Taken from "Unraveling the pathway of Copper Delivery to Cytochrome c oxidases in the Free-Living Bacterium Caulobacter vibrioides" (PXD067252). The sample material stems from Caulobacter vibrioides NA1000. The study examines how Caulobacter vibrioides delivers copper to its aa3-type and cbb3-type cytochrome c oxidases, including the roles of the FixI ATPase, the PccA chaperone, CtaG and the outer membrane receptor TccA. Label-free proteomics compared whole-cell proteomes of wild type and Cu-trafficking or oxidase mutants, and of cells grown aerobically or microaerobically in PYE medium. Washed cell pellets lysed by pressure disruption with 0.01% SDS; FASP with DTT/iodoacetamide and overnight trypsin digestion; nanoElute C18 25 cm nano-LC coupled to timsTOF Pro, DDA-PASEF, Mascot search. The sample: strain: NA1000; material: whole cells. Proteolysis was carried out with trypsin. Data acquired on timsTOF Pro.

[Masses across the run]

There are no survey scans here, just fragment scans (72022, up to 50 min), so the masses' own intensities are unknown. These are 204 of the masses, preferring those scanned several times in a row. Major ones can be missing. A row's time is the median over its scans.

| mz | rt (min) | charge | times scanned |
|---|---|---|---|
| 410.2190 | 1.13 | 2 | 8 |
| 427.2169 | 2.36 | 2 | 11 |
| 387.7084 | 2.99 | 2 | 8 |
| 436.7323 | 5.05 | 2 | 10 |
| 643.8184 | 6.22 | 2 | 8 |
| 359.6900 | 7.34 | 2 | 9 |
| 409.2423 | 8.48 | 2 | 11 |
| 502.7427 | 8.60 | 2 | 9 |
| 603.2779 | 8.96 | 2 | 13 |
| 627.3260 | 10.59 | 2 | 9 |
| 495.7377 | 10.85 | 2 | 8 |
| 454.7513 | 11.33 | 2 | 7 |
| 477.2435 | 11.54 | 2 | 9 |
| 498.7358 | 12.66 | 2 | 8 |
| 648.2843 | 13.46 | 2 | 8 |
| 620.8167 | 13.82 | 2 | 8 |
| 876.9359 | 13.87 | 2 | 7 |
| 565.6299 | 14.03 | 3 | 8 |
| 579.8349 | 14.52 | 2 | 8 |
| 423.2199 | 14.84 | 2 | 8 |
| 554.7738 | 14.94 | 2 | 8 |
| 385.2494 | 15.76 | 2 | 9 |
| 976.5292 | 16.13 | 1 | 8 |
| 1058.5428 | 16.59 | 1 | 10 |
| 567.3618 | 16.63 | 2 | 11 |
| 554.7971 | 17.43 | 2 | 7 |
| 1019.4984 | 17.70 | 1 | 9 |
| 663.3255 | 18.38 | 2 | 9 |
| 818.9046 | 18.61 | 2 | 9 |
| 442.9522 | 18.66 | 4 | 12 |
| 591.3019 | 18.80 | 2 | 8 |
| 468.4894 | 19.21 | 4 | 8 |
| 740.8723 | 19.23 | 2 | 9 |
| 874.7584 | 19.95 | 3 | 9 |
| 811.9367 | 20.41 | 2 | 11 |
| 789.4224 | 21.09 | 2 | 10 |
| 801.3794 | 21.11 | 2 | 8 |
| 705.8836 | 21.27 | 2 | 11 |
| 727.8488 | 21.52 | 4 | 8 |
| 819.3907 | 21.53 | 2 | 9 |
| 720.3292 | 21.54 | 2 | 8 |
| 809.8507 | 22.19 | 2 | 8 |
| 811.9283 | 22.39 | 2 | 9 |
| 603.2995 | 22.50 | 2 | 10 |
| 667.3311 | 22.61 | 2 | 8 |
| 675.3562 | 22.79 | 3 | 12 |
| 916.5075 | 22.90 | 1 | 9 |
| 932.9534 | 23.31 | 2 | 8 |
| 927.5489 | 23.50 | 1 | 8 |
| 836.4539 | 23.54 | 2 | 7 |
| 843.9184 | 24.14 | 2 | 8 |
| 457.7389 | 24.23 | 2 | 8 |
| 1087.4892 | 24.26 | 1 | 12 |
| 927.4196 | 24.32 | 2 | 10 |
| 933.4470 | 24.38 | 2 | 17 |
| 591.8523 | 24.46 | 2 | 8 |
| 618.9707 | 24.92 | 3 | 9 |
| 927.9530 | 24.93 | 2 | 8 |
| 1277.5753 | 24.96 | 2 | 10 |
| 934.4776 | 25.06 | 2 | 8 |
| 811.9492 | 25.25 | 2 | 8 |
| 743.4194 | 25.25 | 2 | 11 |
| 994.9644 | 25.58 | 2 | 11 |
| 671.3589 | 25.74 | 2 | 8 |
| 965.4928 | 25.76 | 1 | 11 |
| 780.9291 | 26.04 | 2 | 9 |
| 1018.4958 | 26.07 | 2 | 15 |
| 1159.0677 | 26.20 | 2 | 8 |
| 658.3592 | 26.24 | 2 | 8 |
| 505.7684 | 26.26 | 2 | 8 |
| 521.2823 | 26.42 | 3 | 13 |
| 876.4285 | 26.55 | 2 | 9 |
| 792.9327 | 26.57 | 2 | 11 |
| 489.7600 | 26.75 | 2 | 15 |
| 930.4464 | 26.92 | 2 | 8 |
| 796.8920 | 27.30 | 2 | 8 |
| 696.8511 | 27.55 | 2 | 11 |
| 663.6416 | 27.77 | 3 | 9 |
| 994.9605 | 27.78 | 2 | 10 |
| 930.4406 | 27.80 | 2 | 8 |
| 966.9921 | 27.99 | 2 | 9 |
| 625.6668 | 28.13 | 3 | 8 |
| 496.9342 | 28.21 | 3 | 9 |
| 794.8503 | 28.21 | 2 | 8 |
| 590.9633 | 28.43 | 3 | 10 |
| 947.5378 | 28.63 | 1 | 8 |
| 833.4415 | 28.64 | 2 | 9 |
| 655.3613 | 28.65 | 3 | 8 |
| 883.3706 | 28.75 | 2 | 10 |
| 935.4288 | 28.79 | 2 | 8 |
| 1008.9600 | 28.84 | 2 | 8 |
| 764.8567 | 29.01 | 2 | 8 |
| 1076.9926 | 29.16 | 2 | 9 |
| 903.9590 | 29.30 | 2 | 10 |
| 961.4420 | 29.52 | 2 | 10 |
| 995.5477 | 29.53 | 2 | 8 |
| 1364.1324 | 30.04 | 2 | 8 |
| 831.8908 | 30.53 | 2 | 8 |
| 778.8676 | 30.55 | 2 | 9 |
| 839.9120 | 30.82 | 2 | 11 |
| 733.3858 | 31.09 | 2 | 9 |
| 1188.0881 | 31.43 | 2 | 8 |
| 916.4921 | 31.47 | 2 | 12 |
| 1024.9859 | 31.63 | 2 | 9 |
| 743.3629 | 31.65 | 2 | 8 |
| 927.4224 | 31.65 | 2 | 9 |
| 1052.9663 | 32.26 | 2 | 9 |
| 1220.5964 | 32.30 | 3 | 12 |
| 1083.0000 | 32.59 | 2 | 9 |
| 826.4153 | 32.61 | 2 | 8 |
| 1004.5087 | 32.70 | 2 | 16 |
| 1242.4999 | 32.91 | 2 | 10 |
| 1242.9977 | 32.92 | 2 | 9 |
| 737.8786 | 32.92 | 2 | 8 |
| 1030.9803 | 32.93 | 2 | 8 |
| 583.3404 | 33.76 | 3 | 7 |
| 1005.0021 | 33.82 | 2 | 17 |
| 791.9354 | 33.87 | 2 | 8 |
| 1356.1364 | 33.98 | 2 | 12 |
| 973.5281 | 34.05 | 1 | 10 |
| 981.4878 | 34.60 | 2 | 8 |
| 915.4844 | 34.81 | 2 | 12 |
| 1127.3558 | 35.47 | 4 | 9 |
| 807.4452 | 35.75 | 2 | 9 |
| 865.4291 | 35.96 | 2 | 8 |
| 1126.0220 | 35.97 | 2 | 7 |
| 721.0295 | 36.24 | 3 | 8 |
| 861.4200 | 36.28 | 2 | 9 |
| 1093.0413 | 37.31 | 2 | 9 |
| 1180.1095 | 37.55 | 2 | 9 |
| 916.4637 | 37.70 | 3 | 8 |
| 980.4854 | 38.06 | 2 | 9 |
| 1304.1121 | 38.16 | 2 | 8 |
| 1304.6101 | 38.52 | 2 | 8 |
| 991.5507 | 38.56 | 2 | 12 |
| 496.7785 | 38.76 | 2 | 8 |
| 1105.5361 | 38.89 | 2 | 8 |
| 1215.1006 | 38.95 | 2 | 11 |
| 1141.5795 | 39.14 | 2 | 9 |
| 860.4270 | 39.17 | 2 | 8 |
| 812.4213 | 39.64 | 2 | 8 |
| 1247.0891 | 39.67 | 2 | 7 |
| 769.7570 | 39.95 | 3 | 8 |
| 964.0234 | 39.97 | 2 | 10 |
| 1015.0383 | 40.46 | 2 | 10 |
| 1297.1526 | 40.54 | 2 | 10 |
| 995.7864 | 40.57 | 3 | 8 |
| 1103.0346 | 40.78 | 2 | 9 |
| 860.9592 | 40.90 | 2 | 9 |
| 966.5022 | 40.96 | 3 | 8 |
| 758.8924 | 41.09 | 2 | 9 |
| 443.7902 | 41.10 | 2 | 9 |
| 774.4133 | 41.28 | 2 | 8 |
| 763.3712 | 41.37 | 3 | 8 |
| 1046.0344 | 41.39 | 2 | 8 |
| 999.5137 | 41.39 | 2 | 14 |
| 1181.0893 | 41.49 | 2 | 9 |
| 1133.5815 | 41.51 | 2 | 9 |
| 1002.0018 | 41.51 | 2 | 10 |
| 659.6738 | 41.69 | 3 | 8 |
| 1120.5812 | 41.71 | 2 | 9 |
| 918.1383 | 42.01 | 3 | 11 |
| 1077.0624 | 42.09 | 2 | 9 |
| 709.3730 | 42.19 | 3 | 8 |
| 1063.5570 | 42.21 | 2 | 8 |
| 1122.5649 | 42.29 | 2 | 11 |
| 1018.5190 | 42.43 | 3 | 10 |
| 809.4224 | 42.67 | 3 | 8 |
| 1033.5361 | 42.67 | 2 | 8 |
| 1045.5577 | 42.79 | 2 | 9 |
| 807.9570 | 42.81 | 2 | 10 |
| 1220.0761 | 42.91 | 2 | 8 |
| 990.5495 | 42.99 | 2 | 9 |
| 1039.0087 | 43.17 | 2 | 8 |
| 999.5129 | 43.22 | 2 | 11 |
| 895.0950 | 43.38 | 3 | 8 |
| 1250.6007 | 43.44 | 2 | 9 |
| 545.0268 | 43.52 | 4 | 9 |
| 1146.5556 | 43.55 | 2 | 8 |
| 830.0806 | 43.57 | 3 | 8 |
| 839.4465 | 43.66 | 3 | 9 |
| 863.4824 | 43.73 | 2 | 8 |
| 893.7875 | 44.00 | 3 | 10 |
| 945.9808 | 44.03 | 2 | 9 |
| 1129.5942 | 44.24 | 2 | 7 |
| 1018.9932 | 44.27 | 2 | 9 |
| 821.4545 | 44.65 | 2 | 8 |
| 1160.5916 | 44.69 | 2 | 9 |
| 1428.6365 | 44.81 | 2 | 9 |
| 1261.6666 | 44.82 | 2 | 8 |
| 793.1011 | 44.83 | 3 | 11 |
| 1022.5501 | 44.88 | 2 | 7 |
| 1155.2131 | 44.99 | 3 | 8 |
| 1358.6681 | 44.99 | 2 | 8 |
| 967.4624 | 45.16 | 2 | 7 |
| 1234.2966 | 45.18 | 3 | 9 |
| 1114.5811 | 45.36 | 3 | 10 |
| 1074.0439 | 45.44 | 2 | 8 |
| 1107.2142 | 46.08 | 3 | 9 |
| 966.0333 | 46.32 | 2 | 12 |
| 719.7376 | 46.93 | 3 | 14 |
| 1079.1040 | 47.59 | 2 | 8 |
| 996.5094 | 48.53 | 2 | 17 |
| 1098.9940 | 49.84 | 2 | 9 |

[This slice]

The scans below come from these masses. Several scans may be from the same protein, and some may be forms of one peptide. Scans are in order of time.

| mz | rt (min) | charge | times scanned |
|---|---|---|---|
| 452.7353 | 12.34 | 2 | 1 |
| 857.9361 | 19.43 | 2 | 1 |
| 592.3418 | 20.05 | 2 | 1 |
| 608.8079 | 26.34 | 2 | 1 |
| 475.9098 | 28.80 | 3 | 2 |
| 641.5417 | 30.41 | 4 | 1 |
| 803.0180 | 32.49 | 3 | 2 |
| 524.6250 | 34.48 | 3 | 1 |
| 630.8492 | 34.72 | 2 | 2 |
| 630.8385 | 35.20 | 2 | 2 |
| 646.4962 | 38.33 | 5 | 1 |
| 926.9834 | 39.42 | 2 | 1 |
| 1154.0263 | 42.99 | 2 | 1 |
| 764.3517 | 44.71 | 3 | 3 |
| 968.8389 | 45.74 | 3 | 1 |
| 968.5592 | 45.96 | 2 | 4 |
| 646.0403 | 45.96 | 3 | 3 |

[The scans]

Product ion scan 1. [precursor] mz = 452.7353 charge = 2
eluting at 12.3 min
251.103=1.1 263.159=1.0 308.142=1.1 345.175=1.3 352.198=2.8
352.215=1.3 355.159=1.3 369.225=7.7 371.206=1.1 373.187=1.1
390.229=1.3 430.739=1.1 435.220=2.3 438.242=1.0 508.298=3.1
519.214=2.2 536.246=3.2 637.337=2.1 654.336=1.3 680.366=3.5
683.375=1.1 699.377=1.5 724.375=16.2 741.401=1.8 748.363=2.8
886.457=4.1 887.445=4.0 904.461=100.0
Leading candidate: YSERPPR
Confidence in the match: 98%
Fragment matches:
369.225: y3
741.401: y6
371.206: y6^2
251.103: b2
536.246: b4
352.198: y3-17
508.298: y4-17
637.337: y5-17
724.375: y6-17
904.461: parent

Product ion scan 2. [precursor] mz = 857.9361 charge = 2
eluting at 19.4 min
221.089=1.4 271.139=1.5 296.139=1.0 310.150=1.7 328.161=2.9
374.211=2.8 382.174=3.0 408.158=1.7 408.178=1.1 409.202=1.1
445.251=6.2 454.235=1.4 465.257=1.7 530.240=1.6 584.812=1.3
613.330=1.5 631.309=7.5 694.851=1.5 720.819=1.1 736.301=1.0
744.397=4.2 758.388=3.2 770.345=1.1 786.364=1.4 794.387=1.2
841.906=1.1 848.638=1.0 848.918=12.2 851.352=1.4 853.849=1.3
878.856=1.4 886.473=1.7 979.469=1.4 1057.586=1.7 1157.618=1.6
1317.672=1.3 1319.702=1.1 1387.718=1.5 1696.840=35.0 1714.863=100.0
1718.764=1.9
Leading candidate: QAQAMQQKLQDAQAR
Confidence in the match: 99%
Fragment matches:
374.211: y3
445.251: y4
465.257: y8^2
1057.586: y9
1387.718: y12
758.388: y13^2
328.161: b3
530.240: b5
786.364: b7
584.812: y10-17^2
310.150: b3-18
382.174: b4-17
848.918: parent-18^2
1714.863: parent

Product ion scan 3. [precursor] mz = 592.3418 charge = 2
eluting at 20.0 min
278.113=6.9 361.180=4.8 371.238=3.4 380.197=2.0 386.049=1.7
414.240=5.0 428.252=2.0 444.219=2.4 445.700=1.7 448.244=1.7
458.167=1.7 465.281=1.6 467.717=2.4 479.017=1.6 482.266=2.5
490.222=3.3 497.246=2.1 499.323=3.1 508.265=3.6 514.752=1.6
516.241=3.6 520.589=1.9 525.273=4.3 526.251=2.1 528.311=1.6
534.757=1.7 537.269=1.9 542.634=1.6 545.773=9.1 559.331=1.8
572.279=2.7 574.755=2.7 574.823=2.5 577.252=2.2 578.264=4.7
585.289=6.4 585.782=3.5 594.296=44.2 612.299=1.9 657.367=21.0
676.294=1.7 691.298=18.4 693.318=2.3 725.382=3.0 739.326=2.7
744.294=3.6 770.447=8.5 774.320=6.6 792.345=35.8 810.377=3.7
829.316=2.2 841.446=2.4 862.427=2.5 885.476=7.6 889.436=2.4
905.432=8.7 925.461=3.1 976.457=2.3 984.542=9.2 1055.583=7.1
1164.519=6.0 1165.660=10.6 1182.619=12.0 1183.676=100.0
Leading candidate: KAVDIGTQPVR
Confidence in the match: 90%
Fragment matches:
371.238: y3
657.367: y6
770.447: y7
885.476: y8
984.542: y9
1055.583: y10
482.266: y4-17
1183.676: parent

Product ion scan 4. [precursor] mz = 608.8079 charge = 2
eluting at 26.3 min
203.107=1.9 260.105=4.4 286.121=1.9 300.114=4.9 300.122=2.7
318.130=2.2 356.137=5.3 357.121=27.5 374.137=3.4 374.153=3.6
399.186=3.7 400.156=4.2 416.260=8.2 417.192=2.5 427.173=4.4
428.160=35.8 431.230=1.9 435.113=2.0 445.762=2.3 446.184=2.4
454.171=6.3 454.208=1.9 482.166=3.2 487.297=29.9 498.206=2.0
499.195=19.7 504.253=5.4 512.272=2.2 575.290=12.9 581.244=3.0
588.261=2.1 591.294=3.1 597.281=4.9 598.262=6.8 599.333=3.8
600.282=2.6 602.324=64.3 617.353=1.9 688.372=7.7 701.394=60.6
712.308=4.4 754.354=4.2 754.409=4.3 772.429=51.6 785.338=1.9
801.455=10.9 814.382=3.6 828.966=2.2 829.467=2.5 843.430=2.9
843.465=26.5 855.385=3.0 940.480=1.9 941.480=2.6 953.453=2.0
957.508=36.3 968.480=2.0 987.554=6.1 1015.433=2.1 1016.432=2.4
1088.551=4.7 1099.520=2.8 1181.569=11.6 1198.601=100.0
Leading candidate: QMNAAVDAGLAR
Confidence in the match: 99%
Fragment matches:
416.260: y4
487.297: y5
602.324: y6
701.394: y7
772.429: y8
843.465: y9
957.508: y10
1088.551: y11
260.105: b2
374.153: b3
940.480: y10-17
356.137: b3-18
357.121: b3-17
427.173: b4-18
428.160: b4-17
498.206: b5-18
499.195: b5-17
597.281: b6-18
598.262: b6-17
712.308: b7-18
953.453: b10-18

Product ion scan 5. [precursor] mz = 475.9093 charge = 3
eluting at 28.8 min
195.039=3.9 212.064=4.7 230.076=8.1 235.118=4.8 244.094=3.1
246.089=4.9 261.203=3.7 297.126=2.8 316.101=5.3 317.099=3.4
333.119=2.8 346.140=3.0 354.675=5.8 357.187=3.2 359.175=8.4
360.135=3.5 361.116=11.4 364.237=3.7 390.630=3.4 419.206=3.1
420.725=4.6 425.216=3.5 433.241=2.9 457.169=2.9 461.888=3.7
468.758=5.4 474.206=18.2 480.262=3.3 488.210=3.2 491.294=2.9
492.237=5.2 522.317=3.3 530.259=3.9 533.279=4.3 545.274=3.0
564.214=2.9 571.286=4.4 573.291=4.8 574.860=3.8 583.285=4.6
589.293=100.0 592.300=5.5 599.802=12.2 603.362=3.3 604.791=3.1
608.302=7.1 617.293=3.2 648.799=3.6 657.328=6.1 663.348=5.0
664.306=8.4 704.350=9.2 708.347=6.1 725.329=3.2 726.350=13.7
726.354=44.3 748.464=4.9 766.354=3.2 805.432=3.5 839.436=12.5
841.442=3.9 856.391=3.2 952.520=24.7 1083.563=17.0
Leading candidate: LDNMILHPTESR
Confidence in the match: 99%
Fragment matches:
492.237: y4
589.293: y5
726.354: y6
839.436: y7
952.520: y8
1083.563: y9
474.206: b4
571.286: y5-18
708.347: y6-18
354.675: y6-18^2
533.279: y9-18^2
457.169: b4-17
617.293: b11-18^2
230.076: int DN
235.118: int HP
246.089: int NM
359.175: int NMI
361.116: int DNM

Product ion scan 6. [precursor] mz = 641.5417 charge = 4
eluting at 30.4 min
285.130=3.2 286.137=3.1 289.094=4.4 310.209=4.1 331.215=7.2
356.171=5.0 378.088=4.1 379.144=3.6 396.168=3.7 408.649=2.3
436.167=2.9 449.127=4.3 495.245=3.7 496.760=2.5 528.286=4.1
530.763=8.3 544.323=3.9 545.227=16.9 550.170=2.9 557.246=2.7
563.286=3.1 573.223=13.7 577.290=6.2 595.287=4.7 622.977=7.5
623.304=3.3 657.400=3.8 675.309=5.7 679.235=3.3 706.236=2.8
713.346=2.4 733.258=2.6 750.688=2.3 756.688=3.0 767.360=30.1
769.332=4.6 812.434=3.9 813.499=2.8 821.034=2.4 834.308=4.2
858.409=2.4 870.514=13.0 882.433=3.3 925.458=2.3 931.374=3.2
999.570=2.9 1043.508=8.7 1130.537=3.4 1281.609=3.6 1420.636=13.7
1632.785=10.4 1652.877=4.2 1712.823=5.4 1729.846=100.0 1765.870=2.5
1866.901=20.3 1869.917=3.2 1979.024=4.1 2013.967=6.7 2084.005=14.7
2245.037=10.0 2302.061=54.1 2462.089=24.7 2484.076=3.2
Leading candidate: TC(cam)GC(cam)AFHPVLAC(cam)EAC(cam)GQVVDRR
Confidence in the match: 99%
Fragment matches:
331.215: y2
495.245: y8^2
530.763: y9^2
595.287: y10^2
675.309: y11^2
1420.636: y12
767.360: y13^2
1632.785: y14
1729.846: y15
577.290: y15^3
1866.901: y16
622.977: y16^3
2013.967: y17
2245.037: y19
2302.061: y20
2462.089: y21
550.170: b5
834.308: b7
528.286: y4-17
812.434: y7-17
1043.508: y9-17
1712.823: y15-17
925.458: y16-17^2
679.235: b6-18
408.649: b7-18^2
289.094: int GC(cam)A
310.209: int PVL
356.171: int AFH
378.088: int C(cam)GC(cam)
379.144: int C(cam)AF
436.167: int GC(cam)AF
449.127: int C(cam)GC(cam)A

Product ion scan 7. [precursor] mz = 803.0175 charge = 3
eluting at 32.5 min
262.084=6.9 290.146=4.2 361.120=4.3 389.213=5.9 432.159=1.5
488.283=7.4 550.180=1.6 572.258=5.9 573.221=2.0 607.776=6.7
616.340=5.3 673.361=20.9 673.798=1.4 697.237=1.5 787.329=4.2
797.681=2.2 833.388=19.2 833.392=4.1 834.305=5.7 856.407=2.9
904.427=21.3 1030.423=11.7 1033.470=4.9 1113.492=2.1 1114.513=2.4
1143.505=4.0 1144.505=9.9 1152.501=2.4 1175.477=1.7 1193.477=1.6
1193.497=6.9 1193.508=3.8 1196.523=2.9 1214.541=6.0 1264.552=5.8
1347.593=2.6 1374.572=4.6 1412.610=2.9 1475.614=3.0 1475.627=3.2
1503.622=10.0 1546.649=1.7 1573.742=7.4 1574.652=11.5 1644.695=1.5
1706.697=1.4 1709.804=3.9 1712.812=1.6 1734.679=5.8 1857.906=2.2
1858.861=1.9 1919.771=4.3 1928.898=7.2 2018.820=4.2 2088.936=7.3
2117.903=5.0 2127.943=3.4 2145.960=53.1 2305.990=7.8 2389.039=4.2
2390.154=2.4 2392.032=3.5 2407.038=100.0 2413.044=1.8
Relative to scan 6, the neutral mass is about 156.11 Da lighter. Recurring here: scan 6's b5 and b7. Moved by the same mass: scan 6's y12 to 1264.552 (y11 here), y15 to 1573.742 (y14 here), y19 to 2088.936 (y18 here), y20 to 2145.960 (y19 here), y21 to 2305.990 (y20 here).
Leading candidate: TC(cam)GC(cam)AFHPVLAC(cam)EAC(cam)GQVVDR
Confidence in the match: 99%
Fragment matches:
290.146: y2
389.213: y3
488.283: y4
616.340: y5
673.361: y6
833.392: y7
904.427: y8
1033.470: y9
1193.508: y10
1264.552: y11
1573.742: y14
1928.898: y17
2088.936: y18
2145.960: y19
2305.990: y20
262.084: b2
550.180: b5
697.237: b6
834.305: b7
1030.423: b9
1143.505: b10
572.258: b10^2
1214.541: b11
607.776: b11^2
1374.572: b12
1503.622: b13
1574.652: b14
1734.679: b15
1919.771: b17
2018.820: b18
2117.903: b19
1175.477: y10-18
2127.943: y19-18
1144.505: y20-18^2
1196.523: b11-18
1475.614: a13
1546.649: a14
1706.697: a15
2407.038: parent
361.120: int AC(cam)E

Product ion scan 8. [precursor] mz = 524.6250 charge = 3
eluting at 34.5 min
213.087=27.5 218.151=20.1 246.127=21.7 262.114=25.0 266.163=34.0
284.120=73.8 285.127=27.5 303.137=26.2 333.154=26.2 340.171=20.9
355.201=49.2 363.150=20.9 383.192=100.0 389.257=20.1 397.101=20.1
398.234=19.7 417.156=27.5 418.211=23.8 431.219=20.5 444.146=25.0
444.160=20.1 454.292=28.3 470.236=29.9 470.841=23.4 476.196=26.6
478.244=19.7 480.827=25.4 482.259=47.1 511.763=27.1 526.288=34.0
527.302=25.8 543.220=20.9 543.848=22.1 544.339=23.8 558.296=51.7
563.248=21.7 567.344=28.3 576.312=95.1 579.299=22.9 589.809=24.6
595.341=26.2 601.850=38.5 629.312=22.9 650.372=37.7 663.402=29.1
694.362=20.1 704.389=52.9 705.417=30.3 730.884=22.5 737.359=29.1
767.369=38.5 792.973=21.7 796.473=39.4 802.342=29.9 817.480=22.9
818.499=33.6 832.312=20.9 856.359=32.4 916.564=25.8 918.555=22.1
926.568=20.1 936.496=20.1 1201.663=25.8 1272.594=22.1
Leading candidate: LC(cam)PDAVVIKPNFAK
Confidence in the match: 90%
Fragment matches:
218.151: y2
576.312: y5
817.480: y7
916.564: y8
543.848: y10^2
737.359: b7-18
704.389: b13-18^2
246.127: a2

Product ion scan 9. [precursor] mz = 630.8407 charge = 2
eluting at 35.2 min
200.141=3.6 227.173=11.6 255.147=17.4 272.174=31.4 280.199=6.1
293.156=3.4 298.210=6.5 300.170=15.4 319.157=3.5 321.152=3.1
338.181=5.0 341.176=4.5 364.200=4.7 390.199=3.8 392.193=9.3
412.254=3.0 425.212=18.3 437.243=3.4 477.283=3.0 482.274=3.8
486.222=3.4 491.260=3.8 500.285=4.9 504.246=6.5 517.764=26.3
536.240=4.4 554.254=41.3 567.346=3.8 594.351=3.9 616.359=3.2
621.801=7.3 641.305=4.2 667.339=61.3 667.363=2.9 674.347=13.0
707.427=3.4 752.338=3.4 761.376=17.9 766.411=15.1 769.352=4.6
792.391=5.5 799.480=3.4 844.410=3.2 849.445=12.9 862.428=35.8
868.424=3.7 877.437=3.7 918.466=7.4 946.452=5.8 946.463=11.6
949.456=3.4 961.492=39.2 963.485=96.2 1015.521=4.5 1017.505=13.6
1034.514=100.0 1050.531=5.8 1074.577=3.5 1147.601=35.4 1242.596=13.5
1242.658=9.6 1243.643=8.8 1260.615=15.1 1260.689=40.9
Leading candidate: LLANRLGSGGM(ox)R
Confidence in the match: 70%
Fragment matches:
849.445: y8
963.485: y9
1034.514: y10
517.764: y10^2
1147.601: y11
227.173: b2
298.210: b3
412.254: b4
946.452: y9-17
1017.505: y10-17
280.199: b3-18
1260.689: parent
Probably mixed in: WLVTSGLNAGDK, 2+, precursor 630.83. Ions: b2 300.170, y4 390.199, b4 500.285, y7 674.347, y8 761.376, y9 862.428, y10 961.492, y11 1074.577

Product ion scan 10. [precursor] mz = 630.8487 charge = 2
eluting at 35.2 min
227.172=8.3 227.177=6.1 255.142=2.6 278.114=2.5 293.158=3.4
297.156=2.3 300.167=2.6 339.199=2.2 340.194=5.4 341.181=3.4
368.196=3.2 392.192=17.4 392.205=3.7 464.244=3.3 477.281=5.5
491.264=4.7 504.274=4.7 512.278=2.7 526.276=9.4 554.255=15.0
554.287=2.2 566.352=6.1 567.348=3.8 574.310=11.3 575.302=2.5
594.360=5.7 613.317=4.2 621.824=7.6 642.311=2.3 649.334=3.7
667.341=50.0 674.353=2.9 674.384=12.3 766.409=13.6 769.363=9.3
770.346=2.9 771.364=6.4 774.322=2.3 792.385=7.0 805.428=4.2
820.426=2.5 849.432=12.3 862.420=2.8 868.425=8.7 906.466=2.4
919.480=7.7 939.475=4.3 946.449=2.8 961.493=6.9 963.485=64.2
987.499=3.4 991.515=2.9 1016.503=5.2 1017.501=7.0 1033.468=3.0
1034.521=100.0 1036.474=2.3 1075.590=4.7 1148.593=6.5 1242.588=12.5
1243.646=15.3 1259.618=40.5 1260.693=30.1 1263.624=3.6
Leading candidate: LLANRLGSGGM(ox)R
Confidence in the match: 90%
Fragment matches:
849.432: y8
963.485: y9
1034.521: y10
574.310: y11^2
227.177: b2
946.449: y9-17
1016.503: y10-18
1017.501: y10-17
1260.693: parent

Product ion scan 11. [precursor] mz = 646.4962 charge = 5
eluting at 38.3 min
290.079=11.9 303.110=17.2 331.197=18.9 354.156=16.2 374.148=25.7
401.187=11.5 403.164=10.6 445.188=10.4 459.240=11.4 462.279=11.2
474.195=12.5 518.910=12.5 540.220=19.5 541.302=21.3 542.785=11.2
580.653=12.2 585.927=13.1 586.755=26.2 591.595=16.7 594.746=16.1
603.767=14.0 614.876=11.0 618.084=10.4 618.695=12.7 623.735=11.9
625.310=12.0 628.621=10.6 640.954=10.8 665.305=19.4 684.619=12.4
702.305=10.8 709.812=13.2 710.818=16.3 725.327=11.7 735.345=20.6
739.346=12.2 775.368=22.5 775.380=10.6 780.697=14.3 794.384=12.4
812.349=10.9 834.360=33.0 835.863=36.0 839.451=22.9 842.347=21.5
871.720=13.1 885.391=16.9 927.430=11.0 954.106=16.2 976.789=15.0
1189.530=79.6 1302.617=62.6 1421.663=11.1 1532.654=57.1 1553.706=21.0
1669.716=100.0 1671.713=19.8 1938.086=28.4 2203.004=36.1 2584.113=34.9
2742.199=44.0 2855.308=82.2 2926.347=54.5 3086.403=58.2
Leading candidate: AAC(cam)ALEC(cam)IHAYSLVHDDLPAMDDDDVRR
Confidence in the match: 90%
Fragment matches:
775.368: y6
1189.530: y10
1302.617: y11
1532.654: y13
1669.716: y14
2203.004: y19
780.697: y20^3
871.720: y22^3
2742.199: y23
2855.308: y24
2926.347: y25
3086.403: y26
618.084: y26^5
303.110: b3
374.148: b4
586.755: y10-17^2
290.079: int EC(cam)
403.164: int LEC(cam)
540.220: int EC(cam)IH

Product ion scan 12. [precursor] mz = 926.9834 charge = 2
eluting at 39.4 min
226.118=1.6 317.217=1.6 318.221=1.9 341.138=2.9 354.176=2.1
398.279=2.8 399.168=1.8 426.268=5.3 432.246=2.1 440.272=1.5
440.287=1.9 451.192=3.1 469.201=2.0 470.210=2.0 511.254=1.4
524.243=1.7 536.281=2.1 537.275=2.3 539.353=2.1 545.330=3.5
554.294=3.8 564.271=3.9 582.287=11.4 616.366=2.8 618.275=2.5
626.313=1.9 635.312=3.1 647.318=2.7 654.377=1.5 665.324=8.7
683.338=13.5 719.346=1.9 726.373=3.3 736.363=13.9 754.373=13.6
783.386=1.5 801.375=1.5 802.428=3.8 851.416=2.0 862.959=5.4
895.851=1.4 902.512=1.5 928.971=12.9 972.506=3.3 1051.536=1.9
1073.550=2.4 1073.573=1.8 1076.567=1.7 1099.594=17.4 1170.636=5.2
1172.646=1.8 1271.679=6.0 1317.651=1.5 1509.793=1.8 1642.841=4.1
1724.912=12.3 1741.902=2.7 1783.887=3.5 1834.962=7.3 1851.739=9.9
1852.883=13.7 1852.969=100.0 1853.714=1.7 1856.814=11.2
Leading candidate: AGPQDLTAPTVGEALDAVK
Confidence in the match: 99%
Fragment matches:
317.217: y3
432.246: y4
545.330: y5
616.366: y6
802.428: y8
1099.594: y11
1170.636: y12
1271.679: y13
1724.912: y17
862.959: y17^2
226.118: b3
354.176: b4
469.201: b5
582.287: b6
683.338: b7
754.373: b8
851.416: b9
1051.536: b11
451.192: b5-18
564.271: b6-18
665.324: b7-18
736.363: b8-18
554.294: a6
726.373: a8
1852.969: parent
626.313: int PQDLTA

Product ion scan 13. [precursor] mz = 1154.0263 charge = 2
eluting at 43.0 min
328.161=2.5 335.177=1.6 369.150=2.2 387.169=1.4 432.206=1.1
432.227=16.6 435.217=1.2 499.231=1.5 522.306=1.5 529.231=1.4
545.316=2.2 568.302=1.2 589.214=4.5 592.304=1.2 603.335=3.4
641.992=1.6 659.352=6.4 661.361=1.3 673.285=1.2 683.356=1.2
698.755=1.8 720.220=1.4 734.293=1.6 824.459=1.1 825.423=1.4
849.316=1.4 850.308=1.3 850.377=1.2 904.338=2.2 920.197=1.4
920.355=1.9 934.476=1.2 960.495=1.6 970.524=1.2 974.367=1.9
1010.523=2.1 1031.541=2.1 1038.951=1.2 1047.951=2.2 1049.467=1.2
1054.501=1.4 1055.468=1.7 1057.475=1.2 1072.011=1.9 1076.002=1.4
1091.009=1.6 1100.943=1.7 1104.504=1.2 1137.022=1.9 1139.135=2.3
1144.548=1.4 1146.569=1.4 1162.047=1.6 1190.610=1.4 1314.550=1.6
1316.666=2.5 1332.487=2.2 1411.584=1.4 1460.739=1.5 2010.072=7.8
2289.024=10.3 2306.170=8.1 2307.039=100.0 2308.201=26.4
Leading candidate: QAQMM(ox)QDAAGPMAGLMGGLPGMK
Confidence in the match: 65%
Alternatives: QAQM(ox)MQDAAGPMAGLMGGLPGMK, 35%
Fragment matches, taking the likeliest candidate:
335.177: y3
432.227: y4
545.316: y5
659.352: y7
960.495: y10
1031.541: y11
1316.666: y14
328.161: b3
734.293: b6
849.316: b7
920.355: b8
589.214: b5-17
974.367: b9-17
2307.039: parent

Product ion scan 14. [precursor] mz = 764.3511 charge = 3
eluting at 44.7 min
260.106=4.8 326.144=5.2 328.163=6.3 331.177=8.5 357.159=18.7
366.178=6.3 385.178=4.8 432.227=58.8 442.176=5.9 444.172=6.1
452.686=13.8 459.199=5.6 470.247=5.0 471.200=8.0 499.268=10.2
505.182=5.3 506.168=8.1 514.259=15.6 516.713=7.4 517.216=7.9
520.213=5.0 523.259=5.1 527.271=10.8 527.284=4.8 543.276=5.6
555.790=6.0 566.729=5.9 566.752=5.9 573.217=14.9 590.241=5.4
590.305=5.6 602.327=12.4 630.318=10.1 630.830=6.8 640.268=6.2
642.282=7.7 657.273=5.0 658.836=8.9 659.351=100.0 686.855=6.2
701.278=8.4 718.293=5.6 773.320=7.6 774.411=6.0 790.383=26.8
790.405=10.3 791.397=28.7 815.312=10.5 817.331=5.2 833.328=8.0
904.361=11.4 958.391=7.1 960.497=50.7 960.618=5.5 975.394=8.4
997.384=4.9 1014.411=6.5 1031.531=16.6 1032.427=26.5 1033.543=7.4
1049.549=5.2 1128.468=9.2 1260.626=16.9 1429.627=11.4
Leading candidate: QAQMMQDAAGPMAGLMGGLPGMK
Confidence in the match: 99%
Fragment matches:
432.227: y4
602.327: y6
659.351: y7
790.405: y8
960.497: y10
1031.531: y11
630.318: y13^2
658.836: y14^2
328.163: b3
459.199: b4
590.241: b5
718.293: b6
833.328: b7
904.361: b8
975.394: b9
1032.427: b10
442.176: b4-17
573.217: b5-17
701.278: b6-17
815.312: b7-18
958.391: b9-17
1014.411: b10-18
260.106: int QM
357.159: int AGPM
506.168: int MMQD

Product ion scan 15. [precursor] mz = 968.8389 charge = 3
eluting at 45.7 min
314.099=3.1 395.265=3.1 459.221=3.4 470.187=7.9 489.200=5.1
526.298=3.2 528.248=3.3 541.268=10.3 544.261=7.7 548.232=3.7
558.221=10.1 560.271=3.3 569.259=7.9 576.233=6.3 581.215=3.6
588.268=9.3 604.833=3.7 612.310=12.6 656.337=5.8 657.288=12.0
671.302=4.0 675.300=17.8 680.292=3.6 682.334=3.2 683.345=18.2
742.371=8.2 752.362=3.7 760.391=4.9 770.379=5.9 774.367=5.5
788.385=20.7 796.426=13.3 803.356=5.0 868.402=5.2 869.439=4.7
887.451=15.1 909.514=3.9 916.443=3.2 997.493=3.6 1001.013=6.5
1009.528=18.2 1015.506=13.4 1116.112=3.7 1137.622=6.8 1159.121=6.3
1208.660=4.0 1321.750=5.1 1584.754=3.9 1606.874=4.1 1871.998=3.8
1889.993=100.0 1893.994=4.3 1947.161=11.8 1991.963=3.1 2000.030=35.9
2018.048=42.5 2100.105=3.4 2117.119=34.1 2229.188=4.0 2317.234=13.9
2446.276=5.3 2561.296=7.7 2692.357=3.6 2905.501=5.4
Leading candidate: VLMDESLVQPGEGEVIADLIIAAHADAK
Confidence in the match: 99%
Fragment matches:
541.268: y5
612.310: y6
683.345: y7
796.426: y8
909.514: y9
1137.622: y11
1208.660: y12
604.833: y12^2
1321.750: y13
1606.874: y16
1889.993: y19
2018.048: y20
1009.528: y20^2
2117.119: y21
2317.234: y23
1159.121: y23^2
2446.276: y24
2561.296: y25
2692.357: y26
459.221: b4
588.268: b5
675.300: b6
788.385: b7
887.451: b8
1015.506: b9
2000.030: y20-18
1001.013: y20-17^2
2100.105: y21-17
657.288: b6-18
770.379: b7-18
869.439: b8-18
997.493: b9-18
560.271: a5
760.391: a7
470.187: int PGEGE
489.200: int LMDE
569.259: int PGEGEV

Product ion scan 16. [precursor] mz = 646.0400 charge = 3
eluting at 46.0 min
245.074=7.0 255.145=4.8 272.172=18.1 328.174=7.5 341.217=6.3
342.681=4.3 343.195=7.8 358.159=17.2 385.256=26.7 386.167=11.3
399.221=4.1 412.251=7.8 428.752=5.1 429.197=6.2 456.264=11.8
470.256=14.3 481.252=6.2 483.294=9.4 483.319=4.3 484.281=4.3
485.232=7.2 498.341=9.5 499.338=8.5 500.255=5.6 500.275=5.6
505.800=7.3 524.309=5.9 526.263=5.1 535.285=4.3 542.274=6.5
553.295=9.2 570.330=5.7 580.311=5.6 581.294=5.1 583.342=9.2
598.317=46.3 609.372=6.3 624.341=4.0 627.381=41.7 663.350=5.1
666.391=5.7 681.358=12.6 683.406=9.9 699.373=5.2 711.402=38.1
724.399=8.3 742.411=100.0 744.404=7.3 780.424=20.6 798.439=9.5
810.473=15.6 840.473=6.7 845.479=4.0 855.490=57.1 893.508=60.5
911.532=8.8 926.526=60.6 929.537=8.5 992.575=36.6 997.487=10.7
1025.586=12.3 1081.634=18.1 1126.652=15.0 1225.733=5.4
Leading candidate: IVQAADIVTVALDELLPR
Confidence in the match: 99%
Fragment matches:
272.172: y2
385.256: y3
498.341: y4
627.381: y5
742.411: y6
855.490: y7
926.526: y8
1025.586: y9
1126.652: y10
1225.733: y11
798.439: y15^2
341.217: b3
412.251: b4
483.294: b5
598.317: b6
711.402: b7
810.473: b8
911.532: b9
1081.634: b11
255.145: y2-17
609.372: y5-18
724.399: y6-18
580.311: b6-18
581.294: b6-17
893.508: b9-18
992.575: b10-18
683.406: a7
358.159: int LDE
386.167: int QAAD
399.221: int ADIV
429.197: int ALDE

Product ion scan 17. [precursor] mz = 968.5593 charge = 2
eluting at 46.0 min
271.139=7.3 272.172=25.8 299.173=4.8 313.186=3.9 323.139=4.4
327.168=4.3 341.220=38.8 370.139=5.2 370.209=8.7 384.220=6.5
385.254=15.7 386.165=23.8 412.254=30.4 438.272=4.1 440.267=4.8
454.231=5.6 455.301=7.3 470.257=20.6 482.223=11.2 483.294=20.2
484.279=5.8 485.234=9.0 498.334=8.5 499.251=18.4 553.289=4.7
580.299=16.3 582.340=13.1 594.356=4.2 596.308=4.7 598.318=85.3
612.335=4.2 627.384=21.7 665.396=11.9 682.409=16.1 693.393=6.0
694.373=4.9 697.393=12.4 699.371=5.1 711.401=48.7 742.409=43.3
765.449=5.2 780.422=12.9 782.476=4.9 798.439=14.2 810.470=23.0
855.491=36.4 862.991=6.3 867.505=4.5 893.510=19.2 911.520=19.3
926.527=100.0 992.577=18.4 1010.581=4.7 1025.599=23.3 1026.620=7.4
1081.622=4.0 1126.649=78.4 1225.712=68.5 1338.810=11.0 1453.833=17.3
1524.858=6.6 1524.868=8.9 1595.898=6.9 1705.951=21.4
Same neutral mass as scan 16, in a different charge state and at about the same time. Recurring here: scan 16's y4, y5, y6, y7, y8, y9, y10 and y11.
Leading candidate: IVQAADIVTVALDELLPR
Confidence in the match: 99%
Fragment matches:
272.172: y2
385.254: y3
498.334: y4
627.384: y5
742.409: y6
855.491: y7
926.527: y8
1025.599: y9
1126.649: y10
1225.712: y11
1338.810: y12
1453.833: y13
1524.868: y14
1595.898: y15
341.220: b3
412.254: b4
483.294: b5
598.318: b6
711.401: b7
810.470: b8
911.520: b9
1010.581: b10
1081.622: b11
1705.951: y16-18
580.299: b6-18
693.393: b7-18
694.373: b7-17
893.510: b9-18
992.577: b10-18
782.476: a8
271.139: int QAA
299.173: int VQA
370.209: int VQAA
386.165: int QAAD

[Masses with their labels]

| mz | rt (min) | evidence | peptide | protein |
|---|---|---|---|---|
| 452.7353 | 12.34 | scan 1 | YSERPPR | MarR-family transcriptional regulator (A0A0H3C601) |
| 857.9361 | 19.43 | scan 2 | QAQAMQQKLQDAQAR | a variant or close relative of CCNA_00269 |
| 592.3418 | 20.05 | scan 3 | KAVDIGTQPVR | Uncharacterized protein (A0A0H3ICS0) |
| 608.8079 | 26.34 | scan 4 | QMNAAVDAGLAR | Uncharacterized protein (A0A0H3ICS0) |
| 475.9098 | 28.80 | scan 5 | LDNMILHPTESR | Phosphotransferase family protein (A0A0H3C4Z9) |
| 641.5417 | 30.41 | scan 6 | TC(cam)GC(cam)AFHPVLAC(cam)EAC(cam)GQVVDRR | MarR-family transcriptional regulator (A0A0H3C601) |
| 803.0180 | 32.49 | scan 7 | TC(cam)GC(cam)AFHPVLAC(cam)EAC(cam)GQVVDR | MarR-family transcriptional regulator (A0A0H3C601) |
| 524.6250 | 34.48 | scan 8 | LC(cam)PDAVVIKPNFAK | dinB |
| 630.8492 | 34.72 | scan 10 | LLANRLGSGGM(ox)R | dinB |
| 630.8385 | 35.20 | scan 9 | LLANRLGSGGM(ox)R (uncertain) | dinB, if the peptide is right |
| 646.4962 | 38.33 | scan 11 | AAC(cam)ALEC(cam)IHAYSLVHDDLPAMDDDDVRR | Dimethylallyltransferase/geranyltranstransferase (A0A0H3C9P5) |
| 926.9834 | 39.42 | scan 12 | AGPQDLTAPTVGEALDAVK | MarR-family transcriptional regulator (A0A0H3C601) |
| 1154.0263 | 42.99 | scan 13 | QAQMM(ox)QDAAGPMAGLMGGLPGMK (site uncertain) | CCNA_00269 |
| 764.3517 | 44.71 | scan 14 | QAQMMQDAAGPMAGLMGGLPGMK | CCNA_00269 |
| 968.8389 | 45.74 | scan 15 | VLMDESLVQPGEGEVIADLIIAAHADAK | CCNA_00269 |
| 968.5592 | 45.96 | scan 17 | IVQAADIVTVALDELLPR | Dimethylallyltransferase/geranyltranstransferase (A0A0H3C9P5) |
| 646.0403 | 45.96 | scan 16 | IVQAADIVTVALDELLPR | Dimethylallyltransferase/geranyltranstransferase (A0A0H3C9P5) |

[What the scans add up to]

- Scans 1, 6, 7 and 12: 4 peptides of MarR-family transcriptional regulator (CCNA_00939, A0A0H3C601). These scans cover residues 72-78, 119-140 and 145-163 of its 167 residues.
- Scans 2, 13, 14 and 15: 3 peptides of Nucleoid-associated protein CCNA_00269 (CCNA_00269, B8GYD9) or of its close relatives.
- Scans 3 and 4: 2 peptides of Uncharacterized protein (CCNA_03889, A0A0H3ICS0). These scans cover residues 43-53 and 145-156 of its 173 residues.
- Scans 8 and 10: 2 peptides of DNA polymerase IV (dinB, Q9A5I1). These scans cover residues 82-95 and 228-239 of its 403 residues. Scan 9 may belong here too.
- Scans 11, 16 and 17: 2 peptides of Dimethylallyltransferase/geranyltranstransferase (CCNA_02150, A0A0H3C9P5). These scans cover residues 8-25 and 70-97 of its 294 residues.